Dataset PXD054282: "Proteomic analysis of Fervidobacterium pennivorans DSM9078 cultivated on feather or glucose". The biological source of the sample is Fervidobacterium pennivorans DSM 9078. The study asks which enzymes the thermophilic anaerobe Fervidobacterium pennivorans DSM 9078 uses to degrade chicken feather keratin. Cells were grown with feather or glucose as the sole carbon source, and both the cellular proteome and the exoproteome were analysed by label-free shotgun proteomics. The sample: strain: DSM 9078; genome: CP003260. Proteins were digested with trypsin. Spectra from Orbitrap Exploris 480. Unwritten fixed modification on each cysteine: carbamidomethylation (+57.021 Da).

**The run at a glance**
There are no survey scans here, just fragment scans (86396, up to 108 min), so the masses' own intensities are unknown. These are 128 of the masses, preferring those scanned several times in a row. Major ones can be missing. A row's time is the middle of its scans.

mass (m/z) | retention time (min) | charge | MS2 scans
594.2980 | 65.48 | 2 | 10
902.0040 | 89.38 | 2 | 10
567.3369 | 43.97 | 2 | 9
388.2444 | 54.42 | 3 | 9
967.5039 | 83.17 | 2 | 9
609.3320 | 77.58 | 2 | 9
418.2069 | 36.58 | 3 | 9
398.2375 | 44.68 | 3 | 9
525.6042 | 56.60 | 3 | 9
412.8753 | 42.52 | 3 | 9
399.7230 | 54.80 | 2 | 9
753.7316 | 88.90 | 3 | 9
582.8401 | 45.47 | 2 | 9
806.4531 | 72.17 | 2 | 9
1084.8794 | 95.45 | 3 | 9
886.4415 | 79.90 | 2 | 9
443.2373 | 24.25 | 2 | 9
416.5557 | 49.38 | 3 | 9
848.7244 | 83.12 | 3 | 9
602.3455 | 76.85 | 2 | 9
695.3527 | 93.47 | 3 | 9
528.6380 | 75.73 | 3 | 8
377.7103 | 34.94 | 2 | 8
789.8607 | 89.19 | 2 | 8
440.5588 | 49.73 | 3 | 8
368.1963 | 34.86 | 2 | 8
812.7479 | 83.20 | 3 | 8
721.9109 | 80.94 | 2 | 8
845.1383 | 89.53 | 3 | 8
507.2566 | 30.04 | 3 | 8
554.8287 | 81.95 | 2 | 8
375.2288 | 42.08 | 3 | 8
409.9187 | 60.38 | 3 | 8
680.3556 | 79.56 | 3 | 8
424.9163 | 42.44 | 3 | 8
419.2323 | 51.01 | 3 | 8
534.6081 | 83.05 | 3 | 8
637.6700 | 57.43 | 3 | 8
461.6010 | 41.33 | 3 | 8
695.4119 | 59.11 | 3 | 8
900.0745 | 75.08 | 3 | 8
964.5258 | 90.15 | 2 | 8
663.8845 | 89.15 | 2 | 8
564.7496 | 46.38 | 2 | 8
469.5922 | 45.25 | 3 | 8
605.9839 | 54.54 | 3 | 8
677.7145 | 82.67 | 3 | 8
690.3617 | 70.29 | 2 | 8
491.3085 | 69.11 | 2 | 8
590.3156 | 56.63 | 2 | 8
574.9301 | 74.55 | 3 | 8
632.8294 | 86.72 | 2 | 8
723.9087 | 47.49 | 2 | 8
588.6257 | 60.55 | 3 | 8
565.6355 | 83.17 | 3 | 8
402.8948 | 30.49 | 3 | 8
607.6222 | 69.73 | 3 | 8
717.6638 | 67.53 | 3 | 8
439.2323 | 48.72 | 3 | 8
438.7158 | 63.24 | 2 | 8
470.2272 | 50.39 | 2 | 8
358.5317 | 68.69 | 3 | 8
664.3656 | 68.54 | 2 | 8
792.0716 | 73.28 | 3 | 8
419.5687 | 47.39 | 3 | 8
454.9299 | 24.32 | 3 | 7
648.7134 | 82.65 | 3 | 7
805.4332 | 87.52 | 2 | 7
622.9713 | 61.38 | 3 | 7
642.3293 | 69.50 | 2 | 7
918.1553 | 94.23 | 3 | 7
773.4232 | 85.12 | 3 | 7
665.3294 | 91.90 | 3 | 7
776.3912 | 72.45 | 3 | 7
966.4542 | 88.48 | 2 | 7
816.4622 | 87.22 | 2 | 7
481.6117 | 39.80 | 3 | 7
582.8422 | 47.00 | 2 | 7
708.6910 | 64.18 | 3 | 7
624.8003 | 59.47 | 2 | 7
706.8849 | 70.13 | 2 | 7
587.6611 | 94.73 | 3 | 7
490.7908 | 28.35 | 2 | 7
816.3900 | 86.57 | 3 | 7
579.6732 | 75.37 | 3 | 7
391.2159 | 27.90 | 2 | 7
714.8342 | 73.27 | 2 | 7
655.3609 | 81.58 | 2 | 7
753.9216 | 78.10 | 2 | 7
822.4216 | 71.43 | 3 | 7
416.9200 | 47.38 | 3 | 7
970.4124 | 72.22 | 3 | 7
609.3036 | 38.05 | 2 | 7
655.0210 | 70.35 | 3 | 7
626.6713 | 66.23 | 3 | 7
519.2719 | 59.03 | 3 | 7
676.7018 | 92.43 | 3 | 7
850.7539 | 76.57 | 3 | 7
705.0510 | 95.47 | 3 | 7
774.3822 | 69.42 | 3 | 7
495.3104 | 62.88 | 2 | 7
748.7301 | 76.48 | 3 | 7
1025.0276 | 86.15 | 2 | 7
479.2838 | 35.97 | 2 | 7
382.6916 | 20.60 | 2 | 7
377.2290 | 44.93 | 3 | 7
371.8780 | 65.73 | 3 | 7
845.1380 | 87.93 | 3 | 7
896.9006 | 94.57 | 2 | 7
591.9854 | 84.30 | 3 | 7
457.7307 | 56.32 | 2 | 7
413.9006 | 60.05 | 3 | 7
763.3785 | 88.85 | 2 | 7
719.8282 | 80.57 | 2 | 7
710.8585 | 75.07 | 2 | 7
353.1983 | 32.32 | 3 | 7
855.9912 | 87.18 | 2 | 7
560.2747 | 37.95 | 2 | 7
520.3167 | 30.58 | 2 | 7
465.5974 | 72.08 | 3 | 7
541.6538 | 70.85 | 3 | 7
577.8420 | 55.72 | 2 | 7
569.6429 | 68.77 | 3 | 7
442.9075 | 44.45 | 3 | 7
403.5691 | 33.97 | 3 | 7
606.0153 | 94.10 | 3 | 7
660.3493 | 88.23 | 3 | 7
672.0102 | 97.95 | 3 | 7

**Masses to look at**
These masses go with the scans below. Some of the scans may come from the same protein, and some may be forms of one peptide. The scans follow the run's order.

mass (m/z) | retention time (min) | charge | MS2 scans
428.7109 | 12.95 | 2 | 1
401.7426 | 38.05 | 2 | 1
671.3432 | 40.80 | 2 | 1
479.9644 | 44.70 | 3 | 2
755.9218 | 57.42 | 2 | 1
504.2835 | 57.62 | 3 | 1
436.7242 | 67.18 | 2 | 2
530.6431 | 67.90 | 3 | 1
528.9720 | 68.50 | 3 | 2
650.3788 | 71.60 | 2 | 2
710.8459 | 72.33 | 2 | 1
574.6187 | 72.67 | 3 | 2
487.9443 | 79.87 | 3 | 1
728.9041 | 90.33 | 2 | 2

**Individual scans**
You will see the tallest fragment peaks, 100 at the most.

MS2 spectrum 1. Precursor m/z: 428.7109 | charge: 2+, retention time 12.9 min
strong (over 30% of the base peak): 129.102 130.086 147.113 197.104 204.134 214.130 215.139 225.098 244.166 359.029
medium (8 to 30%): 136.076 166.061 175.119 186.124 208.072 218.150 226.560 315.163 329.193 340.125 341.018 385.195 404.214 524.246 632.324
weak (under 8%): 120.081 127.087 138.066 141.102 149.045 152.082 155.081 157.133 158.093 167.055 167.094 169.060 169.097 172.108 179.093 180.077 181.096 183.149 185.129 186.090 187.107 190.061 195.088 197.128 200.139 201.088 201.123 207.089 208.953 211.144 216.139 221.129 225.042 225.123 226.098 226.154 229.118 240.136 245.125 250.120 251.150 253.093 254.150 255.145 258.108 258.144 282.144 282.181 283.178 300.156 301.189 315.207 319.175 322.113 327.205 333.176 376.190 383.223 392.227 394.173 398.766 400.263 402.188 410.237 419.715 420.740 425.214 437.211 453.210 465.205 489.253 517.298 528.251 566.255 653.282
Peak labels: y1 +K = 147.113, y2 +G = 204.134, y3 +E = 333.176, y4 +A = 404.214, y5 +I = 517.298, y6 +D = 632.324, y7++ +H = 385.195, b2 +SH = 225.098, b3 +D = 340.125, b4 +I = 453.210, b5 +A = 524.246, b6 +E = 653.282, y1-H2O = 129.102, y1-NH3 = 130.086, y2-H2O = 186.124, y2-NH3 = 187.107, y3-H2O = 315.163, y7-H2O++ = 376.190, b2-H2O = 207.089, b3-H2O = 322.113, a2 = 197.104, a4 = 425.214, internal AEG = 258.108, internal DIA = 300.156, internal HDIA = 437.211
Ranked matches: {"SHDIAEGK": "almost certain, 99%"}
From: endopeptidase La (Ferpe_1974, H9UES9)

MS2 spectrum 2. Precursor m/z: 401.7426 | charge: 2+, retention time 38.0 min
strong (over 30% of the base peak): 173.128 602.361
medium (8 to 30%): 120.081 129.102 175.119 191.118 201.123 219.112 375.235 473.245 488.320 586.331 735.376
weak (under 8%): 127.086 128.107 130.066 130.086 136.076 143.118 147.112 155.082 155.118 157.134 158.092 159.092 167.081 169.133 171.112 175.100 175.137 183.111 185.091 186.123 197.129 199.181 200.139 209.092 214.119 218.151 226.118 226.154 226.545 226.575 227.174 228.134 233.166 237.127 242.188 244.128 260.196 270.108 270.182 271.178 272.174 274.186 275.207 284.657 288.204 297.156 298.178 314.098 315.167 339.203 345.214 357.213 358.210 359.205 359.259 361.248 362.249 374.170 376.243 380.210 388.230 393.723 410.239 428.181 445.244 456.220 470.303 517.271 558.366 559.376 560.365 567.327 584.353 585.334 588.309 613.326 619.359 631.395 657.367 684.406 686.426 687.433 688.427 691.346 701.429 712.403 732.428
Peak labels: y1 +R = 175.119, y2 +L = 288.204, y3 +S = 375.235, y4 +I = 488.320, y5 +N = 602.361, y6 +V = 701.429, b2 +TV = 201.123, b3 +N = 315.167, y1-NH3 = 158.092, y2-NH3 = 271.178, y3-NH3 = 358.210, y4-H2O = 470.303, y5-H2O = 584.353, y5-NH3 = 585.334, y6-NH3 = 684.406, b2-H2O = 183.111, b3-H2O = 297.156, b4-H2O = 410.239, a2 = 173.128, internal VN-CO = 186.123, internal NI-CO = 200.139, internal VN = 214.119, internal NI = 228.134
Ranked matches: {"TVNISLR": "almost certain, 99%"}
From: ATPase (Ferpe_0159, H9U9W9)

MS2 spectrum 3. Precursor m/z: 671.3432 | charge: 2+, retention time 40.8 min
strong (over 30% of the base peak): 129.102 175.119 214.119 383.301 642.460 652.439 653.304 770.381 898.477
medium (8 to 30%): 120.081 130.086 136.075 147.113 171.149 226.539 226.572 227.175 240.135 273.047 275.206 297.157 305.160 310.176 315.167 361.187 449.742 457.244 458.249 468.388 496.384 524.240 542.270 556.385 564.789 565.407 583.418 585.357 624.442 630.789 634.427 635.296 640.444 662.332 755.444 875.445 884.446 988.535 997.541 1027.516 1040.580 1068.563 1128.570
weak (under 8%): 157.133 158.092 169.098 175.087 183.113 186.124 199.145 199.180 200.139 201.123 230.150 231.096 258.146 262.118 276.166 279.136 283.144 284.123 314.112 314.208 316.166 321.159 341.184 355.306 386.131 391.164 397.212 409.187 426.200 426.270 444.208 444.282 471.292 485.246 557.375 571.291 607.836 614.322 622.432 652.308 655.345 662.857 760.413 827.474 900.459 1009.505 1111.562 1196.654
Peak labels: y1 +R = 175.119, y3 +FY = 485.246, y4 +G = 542.270, y6 +VE = 770.381, y7 +K = 898.477, y7++ = 449.742, y8 +E = 1027.516, y9 +T = 1128.570, y9++ = 564.789, y10++ +V = 614.322, b3 +GGV = 214.119, b4 +T = 315.167, b5 +E = 444.208, y1-NH3 = 158.092, y2-NH3 = 321.159, y5-H2O = 653.304, y8-H2O = 1009.505, b4-H2O = 297.157, b5-H2O = 426.200, a3 = 186.124, precursor-H2O++ = 662.332, internal GVT-H2O = 240.135, internal GVT = 258.146, imm F = 120.081, imm Y = 136.075
Ranked matches: {"GGVTEKVEGFYR": "almost certain, 99%"}
From: endopeptidase La (Ferpe_1974, H9UES9)

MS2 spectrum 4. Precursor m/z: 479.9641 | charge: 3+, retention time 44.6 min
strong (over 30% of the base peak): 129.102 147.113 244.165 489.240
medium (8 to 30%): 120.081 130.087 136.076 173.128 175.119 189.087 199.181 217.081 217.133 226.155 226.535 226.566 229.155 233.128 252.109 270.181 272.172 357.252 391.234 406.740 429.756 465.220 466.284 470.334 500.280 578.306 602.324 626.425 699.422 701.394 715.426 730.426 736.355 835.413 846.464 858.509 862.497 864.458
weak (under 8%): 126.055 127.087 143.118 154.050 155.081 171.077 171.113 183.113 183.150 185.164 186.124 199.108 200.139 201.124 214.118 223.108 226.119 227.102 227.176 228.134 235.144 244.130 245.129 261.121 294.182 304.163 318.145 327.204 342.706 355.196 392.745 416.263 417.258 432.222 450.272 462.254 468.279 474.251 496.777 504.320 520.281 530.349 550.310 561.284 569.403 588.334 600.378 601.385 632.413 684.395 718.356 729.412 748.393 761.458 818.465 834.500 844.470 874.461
Peak labels: y1 +K = 147.113, y2 +P = 244.165, y3 +I = 357.252, y4 +I = 470.334, y5 +V = 569.403, y6 +G = 626.425, b7 = 684.395, b7++ = 342.706, b8++ +Q = 406.740, y1-H2O = 129.102, y1-NH3 = 130.087, y2-H2O = 226.155
Ranked matches: {"IKGLTGNQGVIIPK": "almost certain, 99%"}
From: endopeptidase La (Ferpe_1974, H9UES9)
Probable second peptide in the scan: SELDKYVIGQER [z=3] - y1 = 175.119, b2 = 217.081, y2 = 304.163, y3 = 432.222, y4 = 489.240, y5 = 602.324, y6 = 701.394, b6 = 736.355, y7 = 864.458

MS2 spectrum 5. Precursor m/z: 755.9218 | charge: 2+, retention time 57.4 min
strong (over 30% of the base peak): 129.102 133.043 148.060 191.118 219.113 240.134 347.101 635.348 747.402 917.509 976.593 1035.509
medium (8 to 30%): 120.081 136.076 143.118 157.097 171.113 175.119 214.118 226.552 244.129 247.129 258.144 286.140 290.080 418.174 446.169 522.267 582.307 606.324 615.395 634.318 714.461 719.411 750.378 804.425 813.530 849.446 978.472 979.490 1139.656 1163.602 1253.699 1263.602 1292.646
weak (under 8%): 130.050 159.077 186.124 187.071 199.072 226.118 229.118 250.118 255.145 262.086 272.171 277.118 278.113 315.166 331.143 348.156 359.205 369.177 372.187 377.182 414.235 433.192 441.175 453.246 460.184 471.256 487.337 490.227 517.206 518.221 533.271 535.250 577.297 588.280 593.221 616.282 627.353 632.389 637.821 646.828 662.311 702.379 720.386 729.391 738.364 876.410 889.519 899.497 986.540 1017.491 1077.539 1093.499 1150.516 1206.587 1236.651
Peak labels: y1 +R = 175.119, y4 +ALK = 487.337, y5 +Q = 615.395, y6 +V = 714.461, y7 +V = 813.530, y8 +Y = 976.593, y9 +Y = 1139.656, y10 +N = 1253.699, y10++ = 627.353, b2 +GT = 159.077, b3 +V = 258.144, b4 +N = 372.187, b5 +Y = 535.250, b3-H2O = 240.134, b5-NH3 = 518.221, b10-H2O = 1077.539, precursor-NH3++ = 747.402, internal TVN = 315.166, internal VNY = 377.182, internal NYY = 441.175, imm Y = 136.076
Ranked matches: {"GTVNYYVVQALKR": "almost certain, 99%"}
From: endopeptidase La (Ferpe_1974, H9UES9)

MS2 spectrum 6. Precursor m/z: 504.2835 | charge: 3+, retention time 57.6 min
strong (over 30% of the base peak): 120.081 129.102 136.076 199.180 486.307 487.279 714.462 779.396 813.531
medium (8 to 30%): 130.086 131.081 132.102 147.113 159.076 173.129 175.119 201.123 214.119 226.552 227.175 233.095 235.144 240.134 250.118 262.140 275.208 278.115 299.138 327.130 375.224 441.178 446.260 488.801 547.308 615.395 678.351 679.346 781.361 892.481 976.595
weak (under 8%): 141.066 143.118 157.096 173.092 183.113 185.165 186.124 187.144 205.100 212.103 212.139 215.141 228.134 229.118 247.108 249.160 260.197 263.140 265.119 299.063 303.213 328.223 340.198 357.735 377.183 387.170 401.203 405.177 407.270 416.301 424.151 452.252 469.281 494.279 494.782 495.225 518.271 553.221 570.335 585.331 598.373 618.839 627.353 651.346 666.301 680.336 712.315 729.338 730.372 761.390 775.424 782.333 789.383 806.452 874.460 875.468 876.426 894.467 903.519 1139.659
The same neutral mass as scan 5, in a different charge state and at about the same time. The peaks in common include that scan's b2, y1, y5, y6, y7, y8, y9 and y10++.
Peak labels: y1 +R = 175.119, y2 +K = 303.213, y3 +L = 416.301, y5 +QA = 615.395, y6 +V = 714.462, y6++ = 357.735, y7 +V = 813.531, y7++ = 407.270, y8 +Y = 976.595, y8++ = 488.801, y9 +Y = 1139.659, y9++ = 570.335, y10++ +N = 627.353, b2 +GT = 159.076, y5-NH3 = 598.373, y10-NH3++ = 618.839, b2-H2O = 141.066, b3-H2O = 240.134, a2 = 131.081, internal VNY = 377.183, internal NYY = 441.178, imm Y = 136.076
Ranked matches: {"GTVNYYVVQALKR": "almost certain, 99%"}
From: endopeptidase La (Ferpe_1974, H9UES9)
Probable second peptide in the scan: LLTMTALDK [z=2] - y1 = 147.113, b2 = 227.175, y2 = 262.140, b3 = 328.223, y3 = 375.224, y4 = 446.260, y5 = 547.308, y6 = 678.351, y7 = 779.396, y8 = 892.481

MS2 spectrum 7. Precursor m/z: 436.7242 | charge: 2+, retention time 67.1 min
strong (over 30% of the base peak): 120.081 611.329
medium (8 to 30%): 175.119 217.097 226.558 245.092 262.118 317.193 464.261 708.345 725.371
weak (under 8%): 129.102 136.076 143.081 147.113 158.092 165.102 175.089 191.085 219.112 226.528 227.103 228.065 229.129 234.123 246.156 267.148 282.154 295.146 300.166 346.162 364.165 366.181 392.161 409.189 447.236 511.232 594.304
Peak labels: y1 +R = 175.119, y2 +A = 246.156, y3 +A = 317.193, y4 +F = 464.261, y5 +F = 611.329, y6 +N = 725.371, b2 +FN = 262.118, b3 +F = 409.189, y1-NH3 = 158.092, y2-NH3 = 229.129, y3-NH3 = 300.166, y4-NH3 = 447.236, y5-NH3 = 594.304, y6-NH3 = 708.345, b2-NH3 = 245.092, b3-NH3 = 392.161, a2 = 234.123, internal AA = 143.081, internal FA = 219.112, internal FF-CO = 267.148, internal FF = 295.146, internal FFA = 366.181, imm F = 120.081
Ranked matches: {"FNFFAAR": "almost certain, 99%"}
From: ATPase (Ferpe_0159, H9U9W9)

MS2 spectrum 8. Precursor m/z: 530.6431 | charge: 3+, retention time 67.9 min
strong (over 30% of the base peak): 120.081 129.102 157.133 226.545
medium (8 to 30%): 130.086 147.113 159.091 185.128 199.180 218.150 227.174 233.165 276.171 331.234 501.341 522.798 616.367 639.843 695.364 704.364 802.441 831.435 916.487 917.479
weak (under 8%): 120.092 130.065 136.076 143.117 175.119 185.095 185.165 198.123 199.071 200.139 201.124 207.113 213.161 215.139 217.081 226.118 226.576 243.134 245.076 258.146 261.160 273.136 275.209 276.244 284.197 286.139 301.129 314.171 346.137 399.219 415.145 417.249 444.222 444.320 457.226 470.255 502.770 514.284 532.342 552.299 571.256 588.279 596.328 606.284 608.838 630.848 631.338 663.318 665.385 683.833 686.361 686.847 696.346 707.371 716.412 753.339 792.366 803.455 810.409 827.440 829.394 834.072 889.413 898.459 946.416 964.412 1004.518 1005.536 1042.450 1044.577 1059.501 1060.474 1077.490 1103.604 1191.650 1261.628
Peak labels: y1 +K = 147.113, y2 +K = 275.209, y4 +KE = 532.342, y8 = 1004.518, y8++ = 502.770, y9 +V = 1103.604, y9++ = 552.299, y10++ +I = 608.838, y11++ +L = 665.385, b2 +FL = 261.160, y1-H2O = 129.102, y1-NH3 = 130.086, a2 = 233.165, imm F = 120.081
Ranked matches: {"FLLIVDELDKEKK": "almost certain, 99%"}
From: ATPase (Ferpe_0159, H9U9W9)
Probable second peptide in the scan: ALESFKNWNGILAK [z=3] - b2 = 185.128, y2 = 218.150, b3 = 314.171, y3 = 331.234, y4 = 444.320, y5 = 501.341

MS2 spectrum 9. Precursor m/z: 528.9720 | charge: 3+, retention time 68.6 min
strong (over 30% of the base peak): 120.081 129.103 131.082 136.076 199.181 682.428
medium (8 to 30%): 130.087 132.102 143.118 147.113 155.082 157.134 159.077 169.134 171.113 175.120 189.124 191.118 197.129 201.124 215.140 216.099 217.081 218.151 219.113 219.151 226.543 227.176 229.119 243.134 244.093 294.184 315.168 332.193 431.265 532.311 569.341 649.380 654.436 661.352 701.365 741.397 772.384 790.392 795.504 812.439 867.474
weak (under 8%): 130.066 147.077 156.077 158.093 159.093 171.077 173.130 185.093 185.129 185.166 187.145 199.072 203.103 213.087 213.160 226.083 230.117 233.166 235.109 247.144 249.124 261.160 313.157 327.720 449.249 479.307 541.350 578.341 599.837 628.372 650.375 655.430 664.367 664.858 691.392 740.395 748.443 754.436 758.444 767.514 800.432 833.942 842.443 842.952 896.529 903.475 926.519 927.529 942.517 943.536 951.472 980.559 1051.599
Peak labels: y1 +K = 147.113, y2 +A = 218.151, y3 +N = 332.193, y4 +V = 431.265, y5 +T = 532.311, y6 +E = 661.352, y7 +E = 790.392, y8 +I = 903.475, y12++ = 650.375, b5 = 569.341, b6 +L = 682.428, b7 +I = 795.504, y1-H2O = 129.103, y1-NH3 = 130.087, y2-NH3 = 201.124, y3-NH3 = 315.168, y7-H2O = 772.384, b3-H2O++ = 191.118, a5 = 541.350, a7 = 767.514
Ranked matches: {"ERLGLLIEETVNAK": "almost certain, 99%"}
From: ATPase (Ferpe_0159, H9U9W9)

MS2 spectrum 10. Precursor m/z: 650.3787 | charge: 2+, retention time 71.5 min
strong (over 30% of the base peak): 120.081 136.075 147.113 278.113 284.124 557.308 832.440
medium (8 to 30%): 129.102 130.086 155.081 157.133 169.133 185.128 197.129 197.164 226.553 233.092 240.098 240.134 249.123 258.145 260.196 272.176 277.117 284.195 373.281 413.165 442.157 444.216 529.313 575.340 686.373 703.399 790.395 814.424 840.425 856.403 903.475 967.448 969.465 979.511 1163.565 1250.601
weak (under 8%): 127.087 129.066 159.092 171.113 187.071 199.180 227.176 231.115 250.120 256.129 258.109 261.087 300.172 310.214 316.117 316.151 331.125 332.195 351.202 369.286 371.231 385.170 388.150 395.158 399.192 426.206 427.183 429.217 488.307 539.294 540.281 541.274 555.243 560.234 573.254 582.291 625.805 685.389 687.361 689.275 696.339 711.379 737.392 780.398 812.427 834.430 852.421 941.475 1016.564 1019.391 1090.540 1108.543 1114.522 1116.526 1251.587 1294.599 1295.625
Compared with scan 9, the neutral mass is about 285.15 Da lighter. Recurring here: scan 9's y1, y3, y7 and y8. Shifted by that mass: that scan's b5 to 284.195 (b3 here).
Peak labels: y1 +K = 147.113, y3 +NA = 332.195, y7 = 790.395, y8 +I = 903.475, y9 +L = 1016.564, b2 +LG = 171.113, b3 +L = 284.195, y1-H2O = 129.102, y1-NH3 = 130.086
Ranked matches: {"LGLLIEETVNAK": "highly likely, 90%"}
From: ATPase (Ferpe_0159, H9U9W9)
Probable second peptide in the scan: KEWIPGEEFEQSDLIK [z=3] - b2 = 258.145, y2 = 260.196, y3 = 373.281, y4 = 488.307, b4 = 557.308, y5 = 575.340, y6 = 703.399, b6 = 711.379, y7 = 832.440, b7 = 840.425, b8 = 969.465, y8 = 979.511

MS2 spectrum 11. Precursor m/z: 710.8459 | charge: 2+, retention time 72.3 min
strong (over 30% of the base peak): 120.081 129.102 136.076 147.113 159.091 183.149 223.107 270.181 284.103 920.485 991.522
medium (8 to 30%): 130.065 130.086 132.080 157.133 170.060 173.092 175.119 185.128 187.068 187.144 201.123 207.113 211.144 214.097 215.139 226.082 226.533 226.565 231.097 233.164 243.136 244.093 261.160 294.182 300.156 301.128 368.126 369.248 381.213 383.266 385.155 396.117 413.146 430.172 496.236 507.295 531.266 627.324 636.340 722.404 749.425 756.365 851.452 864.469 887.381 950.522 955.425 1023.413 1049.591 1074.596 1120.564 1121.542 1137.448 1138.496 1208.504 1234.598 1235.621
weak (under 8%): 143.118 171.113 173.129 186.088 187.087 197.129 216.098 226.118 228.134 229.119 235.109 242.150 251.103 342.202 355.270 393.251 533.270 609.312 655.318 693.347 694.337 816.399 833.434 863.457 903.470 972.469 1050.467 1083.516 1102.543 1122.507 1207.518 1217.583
Peak labels: y1 +K = 147.113, y2 +F = 294.182, y3 +V = 393.251, y4 +N = 507.295, y5 +E = 636.340, y6 +L = 749.425, y7 +N = 863.457, y8 +G = 920.485, y9 +A = 991.522, y10 +E = 1120.564, y11 +N = 1234.598, b2 +WN = 301.128, b3 +E = 430.172, y1-H2O = 129.102, y1-NH3 = 130.086, y10-H2O = 1102.543, y11-NH3 = 1217.583, b2-NH3 = 284.103, b3-NH3 = 413.146, imm F = 120.081, imm W = 159.091
Ranked matches: {"WNEAGNLENVFK": "almost certain, 99%"}
From: ATPase (Ferpe_0159, H9U9W9)

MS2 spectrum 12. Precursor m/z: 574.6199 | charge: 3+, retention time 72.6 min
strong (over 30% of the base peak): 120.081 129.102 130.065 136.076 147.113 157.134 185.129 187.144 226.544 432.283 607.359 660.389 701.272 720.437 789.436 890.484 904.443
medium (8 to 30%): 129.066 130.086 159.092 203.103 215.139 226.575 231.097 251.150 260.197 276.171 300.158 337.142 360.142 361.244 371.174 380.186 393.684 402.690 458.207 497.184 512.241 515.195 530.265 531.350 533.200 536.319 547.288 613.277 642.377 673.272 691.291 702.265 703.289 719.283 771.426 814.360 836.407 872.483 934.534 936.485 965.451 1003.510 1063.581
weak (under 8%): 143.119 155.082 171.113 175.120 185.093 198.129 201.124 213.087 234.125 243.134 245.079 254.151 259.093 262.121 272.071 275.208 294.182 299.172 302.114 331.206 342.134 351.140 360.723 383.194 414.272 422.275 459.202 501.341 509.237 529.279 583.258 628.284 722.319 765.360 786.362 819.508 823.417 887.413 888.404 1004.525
Peak labels: y1 +K = 147.113, y2 +L = 260.197, y3 +T = 361.244, y4 +A = 432.283, y5 +V = 531.350, y6 +E = 660.389, y7 +E = 789.436, y8 +T = 890.484, b4 = 533.200, b5 +W = 719.283, b5++ = 360.142, y1-H2O = 129.102, y1-NH3 = 130.086, y4-H2O = 414.272, y6-H2O = 642.377, y7-H2O = 771.426, b2-H2O = 272.071, b4-H2O = 515.195, b5-H2O = 701.272, b5-H2O++ = 351.140, b6-H2O = 814.360, b7-H2O++ = 458.207, a5 = 691.291, internal EVA = 300.158, internal WITE = 530.265, imm W = 159.092
Ranked matches: {"ECKDWITEEVATLK": "almost certain, 99%"}
From: ATPase (Ferpe_0159, H9U9W9)
Probable second peptide in the scan: KYGPTIEDVLANFKK [z=3] - y2 = 275.208, y3 = 422.275, y4 = 536.319, b5 = 547.288, y5 = 607.359, y6 = 720.437, y7 = 819.508, b8 = 904.443, y8 = 934.534, b9 = 1003.510, y9 = 1063.581

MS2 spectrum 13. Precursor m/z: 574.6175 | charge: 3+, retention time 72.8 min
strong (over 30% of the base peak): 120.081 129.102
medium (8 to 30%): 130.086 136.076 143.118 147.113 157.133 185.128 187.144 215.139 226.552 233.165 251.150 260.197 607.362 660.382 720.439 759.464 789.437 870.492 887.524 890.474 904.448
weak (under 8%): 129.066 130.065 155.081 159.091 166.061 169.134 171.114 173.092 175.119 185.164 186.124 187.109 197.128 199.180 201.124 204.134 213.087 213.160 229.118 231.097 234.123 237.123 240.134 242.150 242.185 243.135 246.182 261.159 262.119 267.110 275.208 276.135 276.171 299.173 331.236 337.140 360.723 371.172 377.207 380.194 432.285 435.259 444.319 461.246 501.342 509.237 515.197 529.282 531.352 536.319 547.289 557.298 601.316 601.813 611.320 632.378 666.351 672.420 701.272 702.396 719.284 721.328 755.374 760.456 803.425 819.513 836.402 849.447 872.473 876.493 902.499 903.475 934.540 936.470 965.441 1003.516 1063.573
Same precursor as scan 12 and at about the same time. Recurring here: scan 12's b5, y1, y2, y4, y5, y6, y7 and y8.
Peak labels: y1 +K = 147.113, y2 +L = 260.197, y4 +AT = 432.285, y5 +V = 531.352, y6 +E = 660.382, y7 +E = 789.437, y8 +T = 890.474, b5 = 719.284, y1-H2O = 129.102, y1-NH3 = 130.086, y2-H2O = 242.185, y8-H2O = 872.473, b4-H2O = 515.197, b5-H2O = 701.272, imm W = 159.091
Ranked matches: {"ECKDWITEEVATLK": "highly likely, 90%"}
From: ATPase (Ferpe_0159, H9U9W9)
Probable second peptide in the scan: KYGPTIEDVLANFKK [z=3] - y2 = 275.208, y4 = 536.319, b5 = 547.289, y6 = 720.439, y7 = 819.513, b8 = 904.448, y8 = 934.540, b9 = 1003.516, y9 = 1063.573

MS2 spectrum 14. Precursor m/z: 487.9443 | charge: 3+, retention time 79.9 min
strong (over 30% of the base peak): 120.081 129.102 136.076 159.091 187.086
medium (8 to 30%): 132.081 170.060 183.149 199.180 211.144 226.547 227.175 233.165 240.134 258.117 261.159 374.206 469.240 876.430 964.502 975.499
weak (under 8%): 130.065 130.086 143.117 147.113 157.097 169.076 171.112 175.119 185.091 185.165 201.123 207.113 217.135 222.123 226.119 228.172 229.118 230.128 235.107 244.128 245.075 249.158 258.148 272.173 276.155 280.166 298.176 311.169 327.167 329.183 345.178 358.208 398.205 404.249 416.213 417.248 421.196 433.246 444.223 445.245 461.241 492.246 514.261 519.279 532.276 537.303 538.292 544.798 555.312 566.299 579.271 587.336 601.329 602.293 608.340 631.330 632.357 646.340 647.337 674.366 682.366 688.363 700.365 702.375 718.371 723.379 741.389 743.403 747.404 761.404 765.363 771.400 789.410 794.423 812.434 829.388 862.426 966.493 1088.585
Relative to scan 8, the neutral mass is about 128.10 Da lighter. Shared peaks include scan 8's b2 and y1. Shifted by that mass, divided by the ion's charge: that scan's y4 to 404.249 (y3 here), y8 to 876.430 (y7 here), y9 to 975.499 (y8 here), y10++ to 544.798 (y9++ here), y11++ to 601.329 (y10++ here).
Peak labels: y1 +K = 147.113, y2 +E = 276.155, y3 +K = 404.249, y4 +D = 519.279, y5 +L = 632.357, y6 +E = 761.404, y7 +D = 876.430, y8 +V = 975.499, y9 +I = 1088.585, y9++ = 544.798, y10++ +L = 601.329, b2 +FL = 261.159, y1-H2O = 129.102, y1-NH3 = 130.086, y2-H2O = 258.148, y6-H2O = 743.403, a2 = 233.165, imm F = 120.081
Ranked matches: {"FLLIVDELDKEK": "almost certain, 99%"}
From: ATPase (Ferpe_0159, H9U9W9)

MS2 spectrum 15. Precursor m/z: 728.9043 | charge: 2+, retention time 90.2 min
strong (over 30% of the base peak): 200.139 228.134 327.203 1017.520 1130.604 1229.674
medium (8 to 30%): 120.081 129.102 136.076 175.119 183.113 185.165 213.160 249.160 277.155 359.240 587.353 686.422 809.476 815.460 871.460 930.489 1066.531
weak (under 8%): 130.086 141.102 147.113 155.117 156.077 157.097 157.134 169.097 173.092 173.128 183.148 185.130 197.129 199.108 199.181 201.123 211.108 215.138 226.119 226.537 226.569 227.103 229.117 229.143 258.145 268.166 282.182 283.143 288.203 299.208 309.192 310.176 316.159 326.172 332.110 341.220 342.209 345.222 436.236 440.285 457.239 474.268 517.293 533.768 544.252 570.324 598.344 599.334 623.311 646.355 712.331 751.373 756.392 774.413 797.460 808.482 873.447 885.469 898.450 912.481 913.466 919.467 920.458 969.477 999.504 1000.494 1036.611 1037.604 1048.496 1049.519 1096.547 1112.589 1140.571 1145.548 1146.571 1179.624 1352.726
Peak labels: y1 +R = 175.119, y2 +I = 288.203, y3 +A = 359.240, y4 +D = 474.268, y5 +L = 587.353, y6 +V = 686.422, y7 +E = 815.460, y8 +D = 930.489, y9 +S = 1017.520, y10 +L = 1130.604, y11 +V = 1229.674, b2 +NL = 228.134, b3 +V = 327.203, b4 +L = 440.285, y3-NH3 = 342.209, y4-NH3 = 457.239, y5-NH3 = 570.324, y7-H2O = 797.460, y8-H2O = 912.481, y8-NH3 = 913.466, y9-H2O = 999.504, y9-NH3 = 1000.494, y10-H2O = 1112.589, b2-NH3 = 211.108, b3-H2O = 309.192, b3-NH3 = 310.176, a2 = 200.139, a3 = 299.208, internal AI-CO = 157.134, internal LS-CO = 173.128, internal LS-H2O = 183.113, internal AI = 185.130, internal LV-CO = 185.165, internal LS = 201.123, internal LV = 213.160, internal EV = 229.117, internal SDE = 332.110
Ranked matches: {"NLVLSDEVLDAIR": "almost certain, 99%"}
From: endopeptidase La (Ferpe_1974, H9UES9)

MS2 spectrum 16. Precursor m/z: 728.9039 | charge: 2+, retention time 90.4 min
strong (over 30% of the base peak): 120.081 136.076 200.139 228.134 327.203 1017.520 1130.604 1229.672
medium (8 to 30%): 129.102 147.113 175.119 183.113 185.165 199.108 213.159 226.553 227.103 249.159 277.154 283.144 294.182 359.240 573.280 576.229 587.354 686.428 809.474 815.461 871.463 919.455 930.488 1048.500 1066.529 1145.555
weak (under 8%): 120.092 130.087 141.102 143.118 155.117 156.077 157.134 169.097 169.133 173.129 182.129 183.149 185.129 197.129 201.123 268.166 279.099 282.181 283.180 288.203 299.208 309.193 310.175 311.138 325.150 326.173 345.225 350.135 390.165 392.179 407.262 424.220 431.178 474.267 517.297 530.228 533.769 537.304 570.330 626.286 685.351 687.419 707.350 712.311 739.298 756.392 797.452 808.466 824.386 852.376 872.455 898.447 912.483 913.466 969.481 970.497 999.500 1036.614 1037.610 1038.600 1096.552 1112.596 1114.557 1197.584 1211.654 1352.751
Same precursor as scan 15 and at about the same time. Recurring here: that scan's y3, y4, y5, y7, y8, y9, y10 and y11.
Peak labels: y1 +R = 175.119, y2 +I = 288.203, y3 +A = 359.240, y4 +D = 474.267, y5 +L = 587.354, y7 +EV = 815.461, y8 +D = 930.488, y9 +S = 1017.520, y10 +L = 1130.604, y11 +V = 1229.672, b2 +NL = 228.134, b3 +V = 327.203, y5-NH3 = 570.330, y7-H2O = 797.452, y8-H2O = 912.483, y8-NH3 = 913.466, y9-H2O = 999.500, y10-H2O = 1112.596, y11-H2O = 1211.654, b3-H2O = 309.193, b3-NH3 = 310.175, a2 = 200.139, a3 = 299.208, internal AI-CO = 157.134, internal LS-CO = 173.129, internal LS-H2O = 183.113, internal AI = 185.129, internal LV-CO = 185.165, internal LS = 201.123, internal LV = 213.159, internal SDEV = 431.178
Ranked matches: {"NLVLSDEVLDAIR": "almost certain, 99%"}
From: endopeptidase La (Ferpe_1974, H9UES9)
Probable second peptide in the scan: YFPEYADYLFK [z=2] - y1 = 147.113, y2 = 294.182, b2 = 311.138, y3 = 407.262, y5 = 685.351, y6 = 756.392, y7 = 919.455, y8 = 1048.500, y9 = 1145.555

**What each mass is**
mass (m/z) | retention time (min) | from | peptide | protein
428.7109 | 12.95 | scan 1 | SHDIAEGK | endopeptidase La (H9UES9)
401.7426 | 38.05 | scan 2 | TVNISLR | ATPase (H9U9W9)
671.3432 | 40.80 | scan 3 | GGVTEKVEGFYR | endopeptidase La (H9UES9)
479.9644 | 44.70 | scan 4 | IKGLTGNQGVIIPK | endopeptidase La (H9UES9)
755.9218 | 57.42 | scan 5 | GTVNYYVVQALKR | endopeptidase La (H9UES9)
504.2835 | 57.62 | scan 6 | GTVNYYVVQALKR | endopeptidase La (H9UES9)
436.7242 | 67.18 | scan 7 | FNFFAAR | ATPase (H9U9W9)
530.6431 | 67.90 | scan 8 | FLLIVDELDKEKK | ATPase (H9U9W9)
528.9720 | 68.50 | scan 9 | ERLGLLIEETVNAK | ATPase (H9U9W9)
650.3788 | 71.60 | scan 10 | LGLLIEETVNAK | ATPase (H9U9W9)
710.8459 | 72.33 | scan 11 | WNEAGNLENVFK | ATPase (H9U9W9)
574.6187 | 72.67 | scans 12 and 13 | ECKDWITEEVATLK | ATPase (H9U9W9)
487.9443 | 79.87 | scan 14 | FLLIVDELDKEK | ATPase (H9U9W9)
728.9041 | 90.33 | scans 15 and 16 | NLVLSDEVLDAIR | endopeptidase La (H9UES9)

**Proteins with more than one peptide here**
- Scans 1, 3, 4, 5, 6, 15 and 16: 5 peptides of endopeptidase La (Ferpe_1974, H9UES9). These scans cover residues 679-690, 694-707, 712-724 and 760-780 of its 793 residues.
- Scans 2, 7, 8, 9, 10, 11, 12, 13 and 14: 8 peptides of ATPase (Ferpe_0159, H9U9W9). These scans cover residues 74-80, 110-123, 147-167, 170-182 and 222-233 of its 386 residues.